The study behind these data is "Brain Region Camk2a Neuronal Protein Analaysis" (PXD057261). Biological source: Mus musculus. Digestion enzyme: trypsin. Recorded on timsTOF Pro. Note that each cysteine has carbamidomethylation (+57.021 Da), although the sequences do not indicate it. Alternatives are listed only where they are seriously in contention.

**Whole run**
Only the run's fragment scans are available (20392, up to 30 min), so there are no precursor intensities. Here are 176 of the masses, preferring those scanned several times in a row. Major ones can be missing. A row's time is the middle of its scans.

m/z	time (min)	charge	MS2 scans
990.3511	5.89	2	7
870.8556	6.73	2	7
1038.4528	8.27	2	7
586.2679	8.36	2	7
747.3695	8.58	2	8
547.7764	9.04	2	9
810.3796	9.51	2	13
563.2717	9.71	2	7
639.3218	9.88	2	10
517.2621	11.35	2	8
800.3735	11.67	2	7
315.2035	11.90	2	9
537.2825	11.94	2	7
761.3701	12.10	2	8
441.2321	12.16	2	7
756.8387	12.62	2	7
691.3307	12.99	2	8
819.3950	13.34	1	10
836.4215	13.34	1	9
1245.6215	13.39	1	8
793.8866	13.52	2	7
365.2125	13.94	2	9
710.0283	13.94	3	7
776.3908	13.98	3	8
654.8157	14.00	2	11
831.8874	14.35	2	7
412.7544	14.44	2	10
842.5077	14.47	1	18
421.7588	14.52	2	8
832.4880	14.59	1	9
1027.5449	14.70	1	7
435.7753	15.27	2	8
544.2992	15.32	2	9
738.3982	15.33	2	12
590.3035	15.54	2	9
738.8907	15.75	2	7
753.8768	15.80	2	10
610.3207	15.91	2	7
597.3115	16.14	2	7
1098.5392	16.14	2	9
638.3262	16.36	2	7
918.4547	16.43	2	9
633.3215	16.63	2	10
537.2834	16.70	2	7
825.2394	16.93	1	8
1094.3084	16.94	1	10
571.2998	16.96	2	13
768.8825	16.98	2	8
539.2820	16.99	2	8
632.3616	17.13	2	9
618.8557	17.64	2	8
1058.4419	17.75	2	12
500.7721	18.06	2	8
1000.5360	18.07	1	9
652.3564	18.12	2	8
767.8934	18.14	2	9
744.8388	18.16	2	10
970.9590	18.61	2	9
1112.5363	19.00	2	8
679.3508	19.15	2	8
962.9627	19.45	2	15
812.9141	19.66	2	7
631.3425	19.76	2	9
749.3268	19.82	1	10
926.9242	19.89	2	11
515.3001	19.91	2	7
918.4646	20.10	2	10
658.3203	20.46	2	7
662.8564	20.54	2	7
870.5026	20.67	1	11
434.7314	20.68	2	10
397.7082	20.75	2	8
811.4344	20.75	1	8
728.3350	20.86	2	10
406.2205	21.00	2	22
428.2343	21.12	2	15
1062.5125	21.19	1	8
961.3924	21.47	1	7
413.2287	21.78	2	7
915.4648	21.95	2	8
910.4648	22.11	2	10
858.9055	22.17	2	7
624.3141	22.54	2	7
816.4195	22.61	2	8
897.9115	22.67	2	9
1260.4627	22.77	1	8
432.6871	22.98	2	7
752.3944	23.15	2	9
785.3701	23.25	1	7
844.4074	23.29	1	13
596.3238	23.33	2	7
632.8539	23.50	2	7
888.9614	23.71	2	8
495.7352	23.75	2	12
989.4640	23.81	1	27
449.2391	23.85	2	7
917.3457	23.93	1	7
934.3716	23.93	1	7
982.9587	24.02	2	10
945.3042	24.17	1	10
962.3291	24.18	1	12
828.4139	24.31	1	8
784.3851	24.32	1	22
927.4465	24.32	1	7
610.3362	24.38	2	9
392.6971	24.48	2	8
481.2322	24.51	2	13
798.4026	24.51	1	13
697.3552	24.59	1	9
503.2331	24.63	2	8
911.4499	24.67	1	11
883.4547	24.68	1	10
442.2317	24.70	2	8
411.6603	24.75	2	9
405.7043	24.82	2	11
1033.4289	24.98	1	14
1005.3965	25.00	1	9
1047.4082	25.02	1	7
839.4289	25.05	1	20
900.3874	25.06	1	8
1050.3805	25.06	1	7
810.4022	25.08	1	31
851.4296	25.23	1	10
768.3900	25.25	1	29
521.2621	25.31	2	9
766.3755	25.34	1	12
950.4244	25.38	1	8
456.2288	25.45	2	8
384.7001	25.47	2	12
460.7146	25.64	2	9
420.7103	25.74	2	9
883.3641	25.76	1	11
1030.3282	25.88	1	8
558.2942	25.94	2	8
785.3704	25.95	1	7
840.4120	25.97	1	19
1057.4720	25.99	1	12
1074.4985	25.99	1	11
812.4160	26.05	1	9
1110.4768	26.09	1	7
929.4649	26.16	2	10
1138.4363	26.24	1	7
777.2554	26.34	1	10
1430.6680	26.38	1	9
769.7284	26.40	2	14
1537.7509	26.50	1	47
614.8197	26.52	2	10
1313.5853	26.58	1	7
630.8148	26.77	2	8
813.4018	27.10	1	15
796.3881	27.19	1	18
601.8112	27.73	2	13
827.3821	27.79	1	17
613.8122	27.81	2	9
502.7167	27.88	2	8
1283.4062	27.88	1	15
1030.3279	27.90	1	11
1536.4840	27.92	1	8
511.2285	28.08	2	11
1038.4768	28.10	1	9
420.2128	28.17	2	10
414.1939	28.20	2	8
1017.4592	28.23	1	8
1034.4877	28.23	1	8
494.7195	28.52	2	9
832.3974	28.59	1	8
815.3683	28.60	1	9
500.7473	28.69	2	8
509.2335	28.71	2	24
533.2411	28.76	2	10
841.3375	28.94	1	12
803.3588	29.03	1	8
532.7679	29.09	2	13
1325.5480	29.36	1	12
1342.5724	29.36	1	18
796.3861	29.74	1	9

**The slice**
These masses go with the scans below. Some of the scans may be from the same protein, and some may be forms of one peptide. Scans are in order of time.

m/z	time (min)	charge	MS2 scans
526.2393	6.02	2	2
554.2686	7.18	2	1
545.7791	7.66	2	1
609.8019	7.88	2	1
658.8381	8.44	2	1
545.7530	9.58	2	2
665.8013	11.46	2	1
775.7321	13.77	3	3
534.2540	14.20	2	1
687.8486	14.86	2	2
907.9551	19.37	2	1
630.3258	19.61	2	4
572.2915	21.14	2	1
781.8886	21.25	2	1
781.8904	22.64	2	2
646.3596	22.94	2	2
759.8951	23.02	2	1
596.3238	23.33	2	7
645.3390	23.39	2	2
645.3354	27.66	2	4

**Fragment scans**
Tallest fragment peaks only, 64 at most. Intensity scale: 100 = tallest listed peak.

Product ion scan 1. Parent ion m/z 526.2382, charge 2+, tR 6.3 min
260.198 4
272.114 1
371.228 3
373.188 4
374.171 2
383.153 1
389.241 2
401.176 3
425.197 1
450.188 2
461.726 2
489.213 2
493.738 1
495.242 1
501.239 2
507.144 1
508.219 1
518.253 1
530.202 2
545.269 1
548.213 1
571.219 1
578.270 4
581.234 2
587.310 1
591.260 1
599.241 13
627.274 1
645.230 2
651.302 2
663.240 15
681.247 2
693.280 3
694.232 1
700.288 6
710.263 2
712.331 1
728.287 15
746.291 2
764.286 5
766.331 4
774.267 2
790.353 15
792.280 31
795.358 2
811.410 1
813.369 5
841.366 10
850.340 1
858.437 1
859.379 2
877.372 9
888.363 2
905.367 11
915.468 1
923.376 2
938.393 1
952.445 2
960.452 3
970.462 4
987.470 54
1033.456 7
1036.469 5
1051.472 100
Leading candidate: ERDM[Oxidation]DELK
Reliability: 0.99
Competing matches: nothing close
Assignments:
260.198  y2
389.241  y3
651.302  y5
766.331  y6
461.726  y7(2+)
401.176  b3
548.213  b4
663.240  b5
792.280  b6
905.367  b7
371.228  y3-H2O
858.437  y7-CH4SO
530.202  b4-H2O
599.241  b5-CH4SO
645.230  b5-H2O
728.287  b6-CH4SO
774.267  b6-H2O
841.366  b7-CH4SO
373.188  a3
764.286  a6
877.372  a7
1051.472  parent

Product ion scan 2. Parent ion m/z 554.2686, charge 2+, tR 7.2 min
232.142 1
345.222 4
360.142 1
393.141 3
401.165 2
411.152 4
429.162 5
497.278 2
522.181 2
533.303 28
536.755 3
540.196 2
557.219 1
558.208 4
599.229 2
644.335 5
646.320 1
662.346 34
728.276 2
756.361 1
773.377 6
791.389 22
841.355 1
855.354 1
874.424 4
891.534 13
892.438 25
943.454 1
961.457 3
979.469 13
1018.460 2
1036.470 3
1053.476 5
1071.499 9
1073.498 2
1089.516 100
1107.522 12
Leading candidate: QSTEESTIGR
Reliability: 0.99
Competing matches: nothing close
Assignments:
232.142  y2
345.222  y3
533.303  y5
662.346  y6
791.389  y7
892.438  y8
979.469  y9
644.335  y6-H2O
773.377  y7-H2O
874.424  y8-H2O
961.457  y9-H2O
429.162  b4-NH3
557.219  b5-H2O
558.208  b5-NH3
1107.522  parent
360.142  int. TEE

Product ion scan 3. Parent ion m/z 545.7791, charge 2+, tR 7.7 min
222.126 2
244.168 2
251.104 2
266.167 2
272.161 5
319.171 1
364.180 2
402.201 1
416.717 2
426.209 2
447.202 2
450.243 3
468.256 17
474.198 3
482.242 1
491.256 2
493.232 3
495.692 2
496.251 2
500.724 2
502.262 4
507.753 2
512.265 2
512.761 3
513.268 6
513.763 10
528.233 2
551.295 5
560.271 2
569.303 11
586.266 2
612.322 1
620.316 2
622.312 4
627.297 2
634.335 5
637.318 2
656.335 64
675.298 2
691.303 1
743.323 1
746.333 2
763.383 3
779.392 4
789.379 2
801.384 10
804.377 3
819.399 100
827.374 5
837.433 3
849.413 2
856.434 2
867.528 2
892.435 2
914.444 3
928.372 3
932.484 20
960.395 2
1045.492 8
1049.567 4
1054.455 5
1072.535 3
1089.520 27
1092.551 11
Leading candidate: SAIYSTPSHK
Reliability: 0.99
Competing matches: nothing close
Assignments:
468.256  y4
569.303  y5
656.335  y6
819.399  y7
932.484  y8
502.262  y9(2+)
272.161  b3
450.243  y4-H2O
551.295  y5-H2O
801.384  y7-H2O
789.379  b8-H2O
244.168  a3
251.104  int. YS

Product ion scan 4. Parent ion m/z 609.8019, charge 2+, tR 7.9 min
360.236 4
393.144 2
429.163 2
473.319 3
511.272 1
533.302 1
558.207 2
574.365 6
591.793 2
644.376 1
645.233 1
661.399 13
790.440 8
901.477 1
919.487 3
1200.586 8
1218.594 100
Leading candidate: [Gln->pyro-Glu]-QSTEESTIGRK
Reliability: 0.99
Competing matches: nothing close
Assignments:
360.236  y3
473.319  y4
574.365  y5
661.399  y6
790.440  y7
919.487  y8
429.163  b4
558.207  b5
645.233  b6
644.376  y6-NH3
901.477  y8-H2O
1218.594  parent

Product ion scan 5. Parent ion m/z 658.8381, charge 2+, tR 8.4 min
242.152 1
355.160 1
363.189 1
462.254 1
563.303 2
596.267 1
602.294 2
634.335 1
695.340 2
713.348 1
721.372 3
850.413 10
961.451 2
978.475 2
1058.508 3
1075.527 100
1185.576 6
Leading candidate: IQPQESATVSEK
Reliability: 0.99
Competing matches: nothing close
Assignments:
363.189  y3
462.254  y4
563.303  y5
634.335  y6
721.372  y7
850.413  y8
978.475  y9
1075.527  y10
602.294  y11(2+)
242.152  b2
961.451  y9-NH3
1058.508  y10-NH3
1185.576  y11-H2O
355.160  int. PQE

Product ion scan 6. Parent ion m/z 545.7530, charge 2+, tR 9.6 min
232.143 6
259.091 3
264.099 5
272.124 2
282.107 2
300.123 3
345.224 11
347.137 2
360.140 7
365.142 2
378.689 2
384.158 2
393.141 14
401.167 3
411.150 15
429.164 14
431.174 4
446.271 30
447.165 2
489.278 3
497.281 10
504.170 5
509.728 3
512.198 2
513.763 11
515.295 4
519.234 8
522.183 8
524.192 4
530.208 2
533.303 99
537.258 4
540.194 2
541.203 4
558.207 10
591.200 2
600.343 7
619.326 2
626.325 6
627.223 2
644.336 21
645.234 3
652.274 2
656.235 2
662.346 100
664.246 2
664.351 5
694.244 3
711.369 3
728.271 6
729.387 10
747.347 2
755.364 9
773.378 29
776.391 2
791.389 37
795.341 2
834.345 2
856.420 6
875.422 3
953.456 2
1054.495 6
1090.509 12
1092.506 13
Relative to scan 2, the neutral mass is about 17.03 Da lighter. The peaks in common include scan 2's y2, y3, y5, y6 and y7.
Leading candidate: [Gln->pyro-Glu]-QSTEESTIGR
Reliability: 0.99
Competing matches: nothing close
Assignments:
232.143  y2
345.224  y3
446.271  y4
533.303  y5
662.346  y6
791.389  y7
300.123  b3
429.164  b4
558.207  b5
645.234  b6
515.295  y5-H2O
644.336  y6-H2O
773.378  y7-H2O
875.422  y8-NH3
282.107  b3-H2O
411.150  b4-H2O
540.194  b5-H2O
627.223  b6-H2O
728.271  b7-H2O
272.124  a3
401.167  a4
530.208  a5
259.091  int. EE
360.140  int. TEE

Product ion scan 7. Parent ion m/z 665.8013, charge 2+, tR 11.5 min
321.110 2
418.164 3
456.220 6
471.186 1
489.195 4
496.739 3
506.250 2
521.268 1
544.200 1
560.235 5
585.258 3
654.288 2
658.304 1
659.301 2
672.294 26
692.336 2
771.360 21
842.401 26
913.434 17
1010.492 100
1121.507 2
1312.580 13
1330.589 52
Leading candidate: [Formyl]-YEPAAVSEHGDK
Reliability: 0.90
Competing matches: nothing close
Assignments:
456.220  y4
585.258  y5
672.294  y6
771.360  y7
842.401  y8
913.434  y9
1010.492  y10
321.110  b2
418.164  b3
489.195  b4
560.235  b5
659.301  b6
654.288  y6-H2O
496.739  y10-H2O(2+)
1121.507  y11-H2O
471.186  b4-H2O
1330.589  parent

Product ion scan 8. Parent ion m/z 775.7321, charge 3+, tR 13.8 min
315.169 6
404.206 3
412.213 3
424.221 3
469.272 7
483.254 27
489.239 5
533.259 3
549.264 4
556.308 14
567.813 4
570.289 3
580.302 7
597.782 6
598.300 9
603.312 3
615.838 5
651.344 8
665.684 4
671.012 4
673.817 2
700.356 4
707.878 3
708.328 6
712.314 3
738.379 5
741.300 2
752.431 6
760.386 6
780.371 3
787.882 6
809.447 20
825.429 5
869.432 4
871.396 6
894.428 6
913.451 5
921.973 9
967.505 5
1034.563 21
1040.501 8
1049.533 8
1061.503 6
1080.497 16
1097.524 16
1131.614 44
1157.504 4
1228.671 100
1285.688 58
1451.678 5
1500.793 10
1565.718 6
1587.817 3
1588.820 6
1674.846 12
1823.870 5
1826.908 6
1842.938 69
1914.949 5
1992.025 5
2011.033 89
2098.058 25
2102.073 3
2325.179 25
Leading candidate: NLSPAPASSSQGPPPQGPVSPGPAK
Reliability: 0.99
Competing matches: nothing close
Assignments:
469.272  y5
556.308  y6
752.431  y8
809.447  y9
1034.563  y11
1131.614  y12
1228.671  y13
1285.688  y14
1500.793  y16
1587.817  y17
1674.846  y18
1842.938  y20
921.973  y20(2+)
2011.033  y22
671.012  y22(3+)
2098.058  y23
1049.533  y23(2+)
315.169  b3
412.213  b4
483.254  b5
580.302  b6
651.344  b7
738.379  b8
1040.501  b11
1097.524  b12
913.451  y20-NH3(2+)
894.428  b10-H2O
1080.497  b12-NH3
2325.179  parent
424.221  int. PAPAS

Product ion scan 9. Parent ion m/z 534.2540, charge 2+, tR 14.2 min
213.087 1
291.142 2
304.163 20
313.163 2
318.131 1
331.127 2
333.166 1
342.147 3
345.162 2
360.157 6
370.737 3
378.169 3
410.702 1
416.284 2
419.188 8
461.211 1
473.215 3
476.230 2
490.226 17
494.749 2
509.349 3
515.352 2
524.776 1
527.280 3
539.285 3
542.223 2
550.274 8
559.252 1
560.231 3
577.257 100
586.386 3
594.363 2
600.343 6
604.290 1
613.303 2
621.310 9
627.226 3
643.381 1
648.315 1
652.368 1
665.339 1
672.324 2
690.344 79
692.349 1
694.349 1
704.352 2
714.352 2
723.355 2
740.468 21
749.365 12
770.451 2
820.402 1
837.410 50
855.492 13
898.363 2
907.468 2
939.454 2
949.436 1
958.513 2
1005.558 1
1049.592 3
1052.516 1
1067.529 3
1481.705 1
Leading candidate: ETFLSADER
Reliability: 0.99
Competing matches: nothing close
Assignments:
304.163  y2
419.188  y3
490.226  y4
577.257  y5
690.344  y6
837.410  y7
378.169  b3
559.252  y5-H2O
560.231  y5-NH3
672.324  y6-H2O
410.702  y7-NH3(2+)
213.087  b2-H2O
360.157  b3-H2O

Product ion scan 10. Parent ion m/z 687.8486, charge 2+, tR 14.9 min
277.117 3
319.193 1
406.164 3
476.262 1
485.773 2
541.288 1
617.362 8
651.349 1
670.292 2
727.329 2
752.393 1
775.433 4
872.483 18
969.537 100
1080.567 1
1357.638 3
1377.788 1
Leading candidate: EFEPPSAGAAVTAK
Reliability: 0.90
Competing matches: nothing close
Assignments:
319.193  y3
617.362  y7
775.433  y9
872.483  y10
969.537  y11
277.117  b2
406.164  b3
476.262  y11-H2O(2+)
1080.567  y12-H2O
541.288  y12-NH3(2+)

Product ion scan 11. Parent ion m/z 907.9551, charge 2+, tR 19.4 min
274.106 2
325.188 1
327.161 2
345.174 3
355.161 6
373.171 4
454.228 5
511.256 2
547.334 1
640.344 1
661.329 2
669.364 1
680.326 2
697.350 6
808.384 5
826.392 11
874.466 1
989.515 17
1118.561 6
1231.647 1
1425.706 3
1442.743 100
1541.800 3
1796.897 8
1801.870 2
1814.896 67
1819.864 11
Leading candidate: ADSVPNLEPSEESLVTK
Reliability: 0.90
Competing matches: nothing close
Assignments:
989.515  y9
1118.561  y10
1231.647  y11
1442.743  y13
1541.800  y14
274.106  b3
373.171  b4
697.350  b7
826.392  b8
874.466  y8-H2O
1425.706  y13-NH3
355.161  b4-H2O
680.326  b7-NH3
808.384  b8-H2O
345.174  a4
1814.896  parent
325.188  int. PNL
454.228  int. PNLE

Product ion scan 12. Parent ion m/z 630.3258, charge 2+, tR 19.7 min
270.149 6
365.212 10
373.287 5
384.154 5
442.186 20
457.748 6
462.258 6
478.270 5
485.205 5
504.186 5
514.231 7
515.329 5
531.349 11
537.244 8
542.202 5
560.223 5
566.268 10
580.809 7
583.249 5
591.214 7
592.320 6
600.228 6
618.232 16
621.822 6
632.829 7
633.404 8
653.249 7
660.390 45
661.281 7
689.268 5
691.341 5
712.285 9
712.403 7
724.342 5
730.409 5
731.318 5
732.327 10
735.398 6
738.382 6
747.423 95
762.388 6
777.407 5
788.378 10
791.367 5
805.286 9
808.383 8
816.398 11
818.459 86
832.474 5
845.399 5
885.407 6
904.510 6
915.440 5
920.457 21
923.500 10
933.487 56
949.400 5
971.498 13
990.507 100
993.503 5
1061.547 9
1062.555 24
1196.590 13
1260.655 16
Leading candidate: [Formyl]-AVAGDASESALLK
Reliability: 0.90
Competing matches: nothing close
Assignments:
531.349  y5
660.390  y6
747.423  y7
818.459  y8
933.487  y9
990.507  y10
1061.547  y11
580.809  y12(2+)
365.212  y7-H2O(2+)

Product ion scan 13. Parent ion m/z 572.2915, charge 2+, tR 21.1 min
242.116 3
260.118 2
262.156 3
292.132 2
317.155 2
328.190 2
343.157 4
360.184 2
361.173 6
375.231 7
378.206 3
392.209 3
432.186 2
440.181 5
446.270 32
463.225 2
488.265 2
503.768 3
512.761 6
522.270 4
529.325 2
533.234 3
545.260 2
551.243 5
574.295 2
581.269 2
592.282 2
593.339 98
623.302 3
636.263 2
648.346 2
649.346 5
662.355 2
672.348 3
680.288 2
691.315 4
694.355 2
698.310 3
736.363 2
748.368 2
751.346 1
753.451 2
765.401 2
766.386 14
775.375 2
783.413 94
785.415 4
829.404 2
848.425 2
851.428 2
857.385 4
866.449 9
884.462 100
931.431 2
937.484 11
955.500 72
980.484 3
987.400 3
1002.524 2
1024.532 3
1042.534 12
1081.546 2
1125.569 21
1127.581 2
Leading candidate: TSATW[Trp->Kynurenin]FALSR
Reliability: 0.90
Competing matches: nothing close
Assignments:
262.156  y2
375.231  y3
446.270  y4
593.339  y5
783.413  y6
392.209  y6(2+)
884.462  y7
955.500  y8
1042.534  y9
361.173  b4
551.243  b5
698.310  b6
765.401  y6-H2O
766.386  y6-NH3
866.449  y7-H2O
937.484  y8-H2O
1024.532  y9-H2O
512.761  y9-H2O(2+)
242.116  b3-H2O
343.157  b4-H2O
533.234  b5-H2O
751.346  b7-H2O
522.270  int. W[Trp->Kynurenin]FAL

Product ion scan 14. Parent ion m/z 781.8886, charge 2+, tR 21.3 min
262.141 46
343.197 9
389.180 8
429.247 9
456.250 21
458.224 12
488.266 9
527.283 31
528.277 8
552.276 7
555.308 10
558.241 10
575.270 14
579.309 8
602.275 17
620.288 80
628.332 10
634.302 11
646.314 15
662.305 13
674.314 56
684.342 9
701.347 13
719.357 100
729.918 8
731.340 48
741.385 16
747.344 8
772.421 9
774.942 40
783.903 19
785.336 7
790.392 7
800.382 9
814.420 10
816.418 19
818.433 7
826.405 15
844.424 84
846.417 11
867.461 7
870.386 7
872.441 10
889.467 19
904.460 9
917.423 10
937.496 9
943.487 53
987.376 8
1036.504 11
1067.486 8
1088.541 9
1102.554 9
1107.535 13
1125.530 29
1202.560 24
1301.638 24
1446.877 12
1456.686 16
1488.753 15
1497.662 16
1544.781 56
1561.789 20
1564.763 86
Leading candidate: ADIGVAM[Oxidation]GIVGSDVSK[Formyl]
Reliability: 0.60
Competing matches: ADIGVAM[Oxidation]GIVGSDVS[Formyl]K - 0.25
Localization is not certain.
Assignments for the first candidate:
262.141  y2
620.288  y6
719.357  y7
889.467  y9
1036.504  y10
1107.535  y11
456.250  b5
527.283  b6
674.314  b7
731.340  b8
844.424  b9
943.487  b10
1202.560  b13
1301.638  b14
343.197  y3-H2O
458.224  y4-H2O
602.275  y6-H2O
701.347  y7-H2O
814.420  y8-H2O
872.441  y9-NH3
826.405  b9-H2O

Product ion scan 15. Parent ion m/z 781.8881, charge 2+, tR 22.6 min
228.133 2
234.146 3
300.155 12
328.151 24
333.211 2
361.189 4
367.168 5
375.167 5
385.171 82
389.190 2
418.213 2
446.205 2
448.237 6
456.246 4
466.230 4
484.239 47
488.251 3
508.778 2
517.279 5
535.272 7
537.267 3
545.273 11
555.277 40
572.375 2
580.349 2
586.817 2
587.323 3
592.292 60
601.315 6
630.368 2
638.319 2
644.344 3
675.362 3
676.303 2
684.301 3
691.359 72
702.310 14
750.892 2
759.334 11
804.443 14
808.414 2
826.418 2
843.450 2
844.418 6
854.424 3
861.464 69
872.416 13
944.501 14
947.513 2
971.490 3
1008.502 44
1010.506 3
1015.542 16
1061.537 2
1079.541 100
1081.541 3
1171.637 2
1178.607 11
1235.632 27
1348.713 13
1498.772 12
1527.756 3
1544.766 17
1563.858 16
Leading candidate: [Formyl]-ADIGVAM[Oxidation]GIVGSDVSK
Reliability: 0.90
Competing matches: nothing close
Assignments:
234.146  y2
333.211  y3
448.237  y4
535.272  y5
592.292  y6
691.359  y7
804.443  y8
861.464  y9
1008.502  y10
1079.541  y11
1178.607  y12
1235.632  y13
1348.713  y14
328.151  b3
385.171  b4
484.239  b5
555.277  b6
702.310  b7
759.334  b8
872.416  b9
971.490  b10
843.450  y9-H2O
944.501  y10-CH4SO
1015.542  y11-CH4SO
1061.537  y11-H2O
1171.637  y13-CH4SO
466.230  b5-H2O
537.267  b6-H2O
684.301  b7-H2O
808.414  b9-CH4SO
1010.506  b11-H2O
300.155  a3
456.246  a5
844.418  a9
228.133  int. GVA
375.167  int. GVAM[Oxidation]

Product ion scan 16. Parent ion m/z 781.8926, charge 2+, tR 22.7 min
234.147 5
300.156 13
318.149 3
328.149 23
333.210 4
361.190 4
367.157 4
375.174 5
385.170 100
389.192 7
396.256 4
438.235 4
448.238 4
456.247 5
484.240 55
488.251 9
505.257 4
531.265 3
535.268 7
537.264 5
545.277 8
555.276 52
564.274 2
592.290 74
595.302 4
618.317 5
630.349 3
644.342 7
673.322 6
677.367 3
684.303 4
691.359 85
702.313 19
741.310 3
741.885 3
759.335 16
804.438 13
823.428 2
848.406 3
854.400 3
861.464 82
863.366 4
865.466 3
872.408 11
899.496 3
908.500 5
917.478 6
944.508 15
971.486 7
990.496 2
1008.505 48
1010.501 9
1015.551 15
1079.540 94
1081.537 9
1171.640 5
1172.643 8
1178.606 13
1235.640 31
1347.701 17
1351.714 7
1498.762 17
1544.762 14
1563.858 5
Same precursor as scan 15 and at about the same time. The peaks in common include scan 15's y6, y7, y8, y9, y10, y11, y12 and y13.
Leading candidate: [Formyl]-ADIGVAM[Oxidation]GIVGSDVSK
Reliability: 0.85
Competing matches: something else - 0.15
Assignments:
234.147  y2
333.210  y3
448.238  y4
535.268  y5
592.290  y6
691.359  y7
804.438  y8
861.464  y9
1008.505  y10
1079.540  y11
1178.606  y12
1235.640  y13
618.317  y13(2+)
328.149  b3
385.170  b4
484.240  b5
555.276  b6
702.313  b7
759.335  b8
872.408  b9
971.486  b10
944.508  y10-CH4SO
990.496  y10-H2O
531.265  y11-H2O(2+)
367.157  b4-H2O
537.264  b6-H2O
684.303  b7-H2O
741.310  b8-H2O
854.400  b9-H2O
1010.501  b11-H2O
300.156  a3
456.247  a5
318.149  int. VAM[Oxidation]

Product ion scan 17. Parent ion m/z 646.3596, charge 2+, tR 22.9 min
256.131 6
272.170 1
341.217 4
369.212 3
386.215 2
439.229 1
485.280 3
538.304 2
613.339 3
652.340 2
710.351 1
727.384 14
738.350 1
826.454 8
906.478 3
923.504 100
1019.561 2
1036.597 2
Leading candidate: [Formyl]-LNIPVNQVNPR
Reliability: 0.85
Competing matches: something else - 0.15
Assignments:
272.170  y2
386.215  y3
485.280  y4
613.339  y5
727.384  y6
826.454  y7
923.504  y8
1036.597  y9
256.131  b2
369.212  b3
710.351  y6-NH3
906.478  y8-NH3
1019.561  y9-NH3
341.217  a3
439.229  int. PVNQ
652.340  int. PVNQVN

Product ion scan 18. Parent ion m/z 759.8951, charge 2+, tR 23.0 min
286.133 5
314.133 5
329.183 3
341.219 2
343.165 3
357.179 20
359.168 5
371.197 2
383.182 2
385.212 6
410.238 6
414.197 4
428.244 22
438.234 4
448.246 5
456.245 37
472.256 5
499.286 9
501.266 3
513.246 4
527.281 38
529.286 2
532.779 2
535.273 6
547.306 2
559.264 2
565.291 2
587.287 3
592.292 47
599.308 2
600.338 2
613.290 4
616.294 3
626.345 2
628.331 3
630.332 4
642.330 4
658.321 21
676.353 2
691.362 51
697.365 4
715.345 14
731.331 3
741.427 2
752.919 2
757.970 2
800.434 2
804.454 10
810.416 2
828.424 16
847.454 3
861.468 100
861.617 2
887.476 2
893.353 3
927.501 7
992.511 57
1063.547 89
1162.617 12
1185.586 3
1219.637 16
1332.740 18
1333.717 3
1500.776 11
Against scan 15, this peptide measures about 43.99 Da lighter. Recurring here: that scan's y4, y5, y6, y7, y8 and y9. Shifted by that mass: that scan's b7 to 658.321, b8 to 715.345, b9 to 828.424, b10 to 927.501.
Leading candidate: ADIGVAMGIVGSDVSK
Reliability: 0.99
Competing matches: nothing close
Assignments:
448.246  y4
535.273  y5
592.292  y6
691.362  y7
804.454  y8
861.468  y9
992.511  y10
1063.547  y11
1162.617  y12
1219.637  y13
1332.740  y14
357.179  b4
456.245  b5
527.281  b6
658.321  b7
715.345  b8
828.424  b9
927.501  b10
438.234  b5-H2O
810.416  b9-H2O
329.183  a4
499.286  a6
630.332  a7
800.434  a9
341.219  int. IGVA
385.212  int. DIGV

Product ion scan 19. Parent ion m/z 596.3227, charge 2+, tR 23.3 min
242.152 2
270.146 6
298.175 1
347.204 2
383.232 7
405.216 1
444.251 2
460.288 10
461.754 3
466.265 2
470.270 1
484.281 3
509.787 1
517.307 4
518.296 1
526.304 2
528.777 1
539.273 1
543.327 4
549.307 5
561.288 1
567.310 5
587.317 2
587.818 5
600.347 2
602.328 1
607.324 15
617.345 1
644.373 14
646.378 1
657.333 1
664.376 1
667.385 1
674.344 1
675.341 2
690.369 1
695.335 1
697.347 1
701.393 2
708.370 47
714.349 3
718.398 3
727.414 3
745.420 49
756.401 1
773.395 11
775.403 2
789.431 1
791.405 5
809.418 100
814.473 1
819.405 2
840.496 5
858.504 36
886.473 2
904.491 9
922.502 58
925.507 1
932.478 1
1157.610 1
Leading candidate: [Formyl]-GAILTTM[Oxidation]LATR
Reliability: 0.80
Competing matches: something else - 0.20
Assignments:
347.204  y3
460.288  y4
607.324  y5
708.370  y6
809.418  y7
405.216  y7(2+)
922.502  y8
461.754  y8(2+)
518.296  y9(2+)
270.146  b3
383.232  b4
484.281  b5
543.327  y5-CH4SO
644.373  y6-CH4SO
690.369  y6-H2O
745.420  y7-CH4SO
791.405  y7-H2O
858.504  y8-CH4SO
904.491  y8-H2O
509.787  y9-NH3(2+)
466.265  b5-H2O
567.310  b6-H2O
714.349  b7-H2O
242.152  a3
587.317  parent-H2O(2+)
587.818  parent-NH3(2+)

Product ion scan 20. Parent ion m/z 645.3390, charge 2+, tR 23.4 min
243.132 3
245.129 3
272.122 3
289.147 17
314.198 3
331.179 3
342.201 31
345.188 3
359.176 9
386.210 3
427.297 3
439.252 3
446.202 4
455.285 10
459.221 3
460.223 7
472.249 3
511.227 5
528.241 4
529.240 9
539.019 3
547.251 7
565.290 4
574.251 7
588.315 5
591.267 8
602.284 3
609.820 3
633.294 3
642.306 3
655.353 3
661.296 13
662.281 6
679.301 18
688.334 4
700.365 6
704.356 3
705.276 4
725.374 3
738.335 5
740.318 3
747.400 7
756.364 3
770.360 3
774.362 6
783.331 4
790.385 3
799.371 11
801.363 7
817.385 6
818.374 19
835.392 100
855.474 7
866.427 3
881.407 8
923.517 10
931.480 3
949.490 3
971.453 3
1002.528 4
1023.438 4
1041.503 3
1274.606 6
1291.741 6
Leading candidate: IVEIPFNSTNK[Formyl]
Reliability: 0.30
Competing matches: something else - 0.70
Assignments:
289.147  y2
591.267  y5
738.335  y6
835.392  y7
342.201  b3
455.285  b4
272.122  y2-NH3
459.221  y4-H2O
574.251  y5-NH3
817.385  y7-H2O
818.374  y7-NH3
243.132  int. EI
245.129  int. PF
439.252  int. VEIP
446.202  int. PFNS
472.249  int. IPFN
547.251  int. PFNST

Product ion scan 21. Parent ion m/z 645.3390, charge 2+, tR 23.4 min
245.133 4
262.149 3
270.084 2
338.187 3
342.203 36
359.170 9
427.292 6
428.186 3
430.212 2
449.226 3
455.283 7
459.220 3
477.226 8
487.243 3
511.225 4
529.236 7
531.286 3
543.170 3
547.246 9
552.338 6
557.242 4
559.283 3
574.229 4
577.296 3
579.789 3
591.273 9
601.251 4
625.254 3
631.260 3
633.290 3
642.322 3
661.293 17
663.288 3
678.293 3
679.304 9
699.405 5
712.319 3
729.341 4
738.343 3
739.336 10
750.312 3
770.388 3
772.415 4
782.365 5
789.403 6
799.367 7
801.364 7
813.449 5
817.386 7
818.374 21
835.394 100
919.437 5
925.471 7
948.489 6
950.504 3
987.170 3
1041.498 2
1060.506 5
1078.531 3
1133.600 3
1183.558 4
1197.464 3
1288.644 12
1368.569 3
Leading candidate: IVEIPFNST[Formyl]NK
Reliability: 0.35
Competing matches: IVEIPFNS[Formyl]TNK - 0.35; IVEIPFNSTNK[Formyl] - 0.20
Localization is not certain.
Assignments for the first candidate:
477.226  y4
591.273  y5
738.343  y6
835.394  y7
948.489  y8
342.203  b3
455.283  b4
552.338  b5
699.405  b6
813.449  b7
459.220  y4-H2O
817.386  y7-H2O
818.374  y7-NH3
1060.506  y9-NH3
579.789  y10-H2O(2+)
427.292  a4
359.170  int. PFN

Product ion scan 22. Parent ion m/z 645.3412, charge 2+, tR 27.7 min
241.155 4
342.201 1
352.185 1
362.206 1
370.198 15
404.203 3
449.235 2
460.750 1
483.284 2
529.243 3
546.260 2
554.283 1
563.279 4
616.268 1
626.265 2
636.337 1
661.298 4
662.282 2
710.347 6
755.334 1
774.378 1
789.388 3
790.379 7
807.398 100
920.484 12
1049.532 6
Leading candidate: [Formyl]-IVEIPFNSTNK
Reliability: 0.90
Competing matches: nothing close
Assignments:
362.206  y3
449.235  y4
563.279  y5
710.347  y6
807.398  y7
404.203  y7(2+)
920.484  y8
460.750  y8(2+)
1049.532  y9
241.155  b2
370.198  b3
483.284  b4
546.260  y5-NH3
789.388  y7-H2O
790.379  y7-NH3
352.185  b3-H2O
342.201  a3
636.337  parent-H2O(2+)
661.298  int. PFNSTN

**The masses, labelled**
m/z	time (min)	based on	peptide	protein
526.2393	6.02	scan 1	ERDM[Oxidation]DELK	Atp1a1
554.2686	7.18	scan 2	QSTEESTIGR	Slc39a10
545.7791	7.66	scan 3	SAIYSTPSHK	Slc39a10
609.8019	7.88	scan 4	[Gln->pyro-Glu]-QSTEESTIGRK	Slc39a10
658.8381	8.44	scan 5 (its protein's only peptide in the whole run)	IQPQESATVSEK	Zfp236 (rests on one peptide)
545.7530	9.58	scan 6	[Gln->pyro-Glu]-QSTEESTIGR	Slc39a10
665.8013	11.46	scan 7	[Formyl]-YEPAAVSEHGDK	Atp1a1
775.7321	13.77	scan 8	NLSPAPASSSQGPPPQGPVSPGPAK	Lnpk
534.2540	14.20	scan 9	ETFLSADER	Pik3r4
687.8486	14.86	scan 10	EFEPPSAGAAVTAK	Lnpk
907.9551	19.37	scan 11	ADSVPNLEPSEESLVTK	Lnpk
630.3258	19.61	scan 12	[Formyl]-AVAGDASESALLK	Atp1a1
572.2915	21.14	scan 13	TSATW[Trp->Kynurenin]FALSR	Atp1a1
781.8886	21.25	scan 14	ADIGVAM[Oxidation]GIVGSDVSK[Formyl] (site uncertain)	Atp1a1
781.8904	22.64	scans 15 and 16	[Formyl]-ADIGVAM[Oxidation]GIVGSDVSK	Atp1a1
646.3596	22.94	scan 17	[Formyl]-LNIPVNQVNPR	Atp1a1
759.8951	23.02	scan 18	ADIGVAMGIVGSDVSK	Atp1a1
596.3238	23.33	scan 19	[Formyl]-GAILTTM[Oxidation]LATR (uncertain)	Camk2a (or a close relative), if the peptide is right
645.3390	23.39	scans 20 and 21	IVEIPFNST[Formyl]NK (site uncertain)	Atp1a1
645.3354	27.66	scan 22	[Formyl]-IVEIPFNSTNK	Atp1a1

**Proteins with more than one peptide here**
- Scans 1, 7, 12, 13, 14, 15, 16, 17, 18, 21 and 22: 7 peptides of Sodium/potassium-transporting ATPase subunit alpha-1 (Atp1a1, Q8VDN2). These scans cover residues 10-21, 29-36, 414-423, 446-458, 477-487, 648-658 and 728-743 of its 1023 residues. Scan 20 may belong here too.
- Scans 2, 3, 4 and 6: 3 peptides of Zinc transporter ZIP10 (Slc39a10, Q6P5F6). These scans cover residues 319-328 and 536-546 of its 833 residues.
- Scans 8, 10 and 11: 3 peptides of Endoplasmic reticulum junction formation protein lunapark (Lnpk, Q7TQ95). These scans cover residues 148-161, 175-199 and 409-425 of its 425 residues.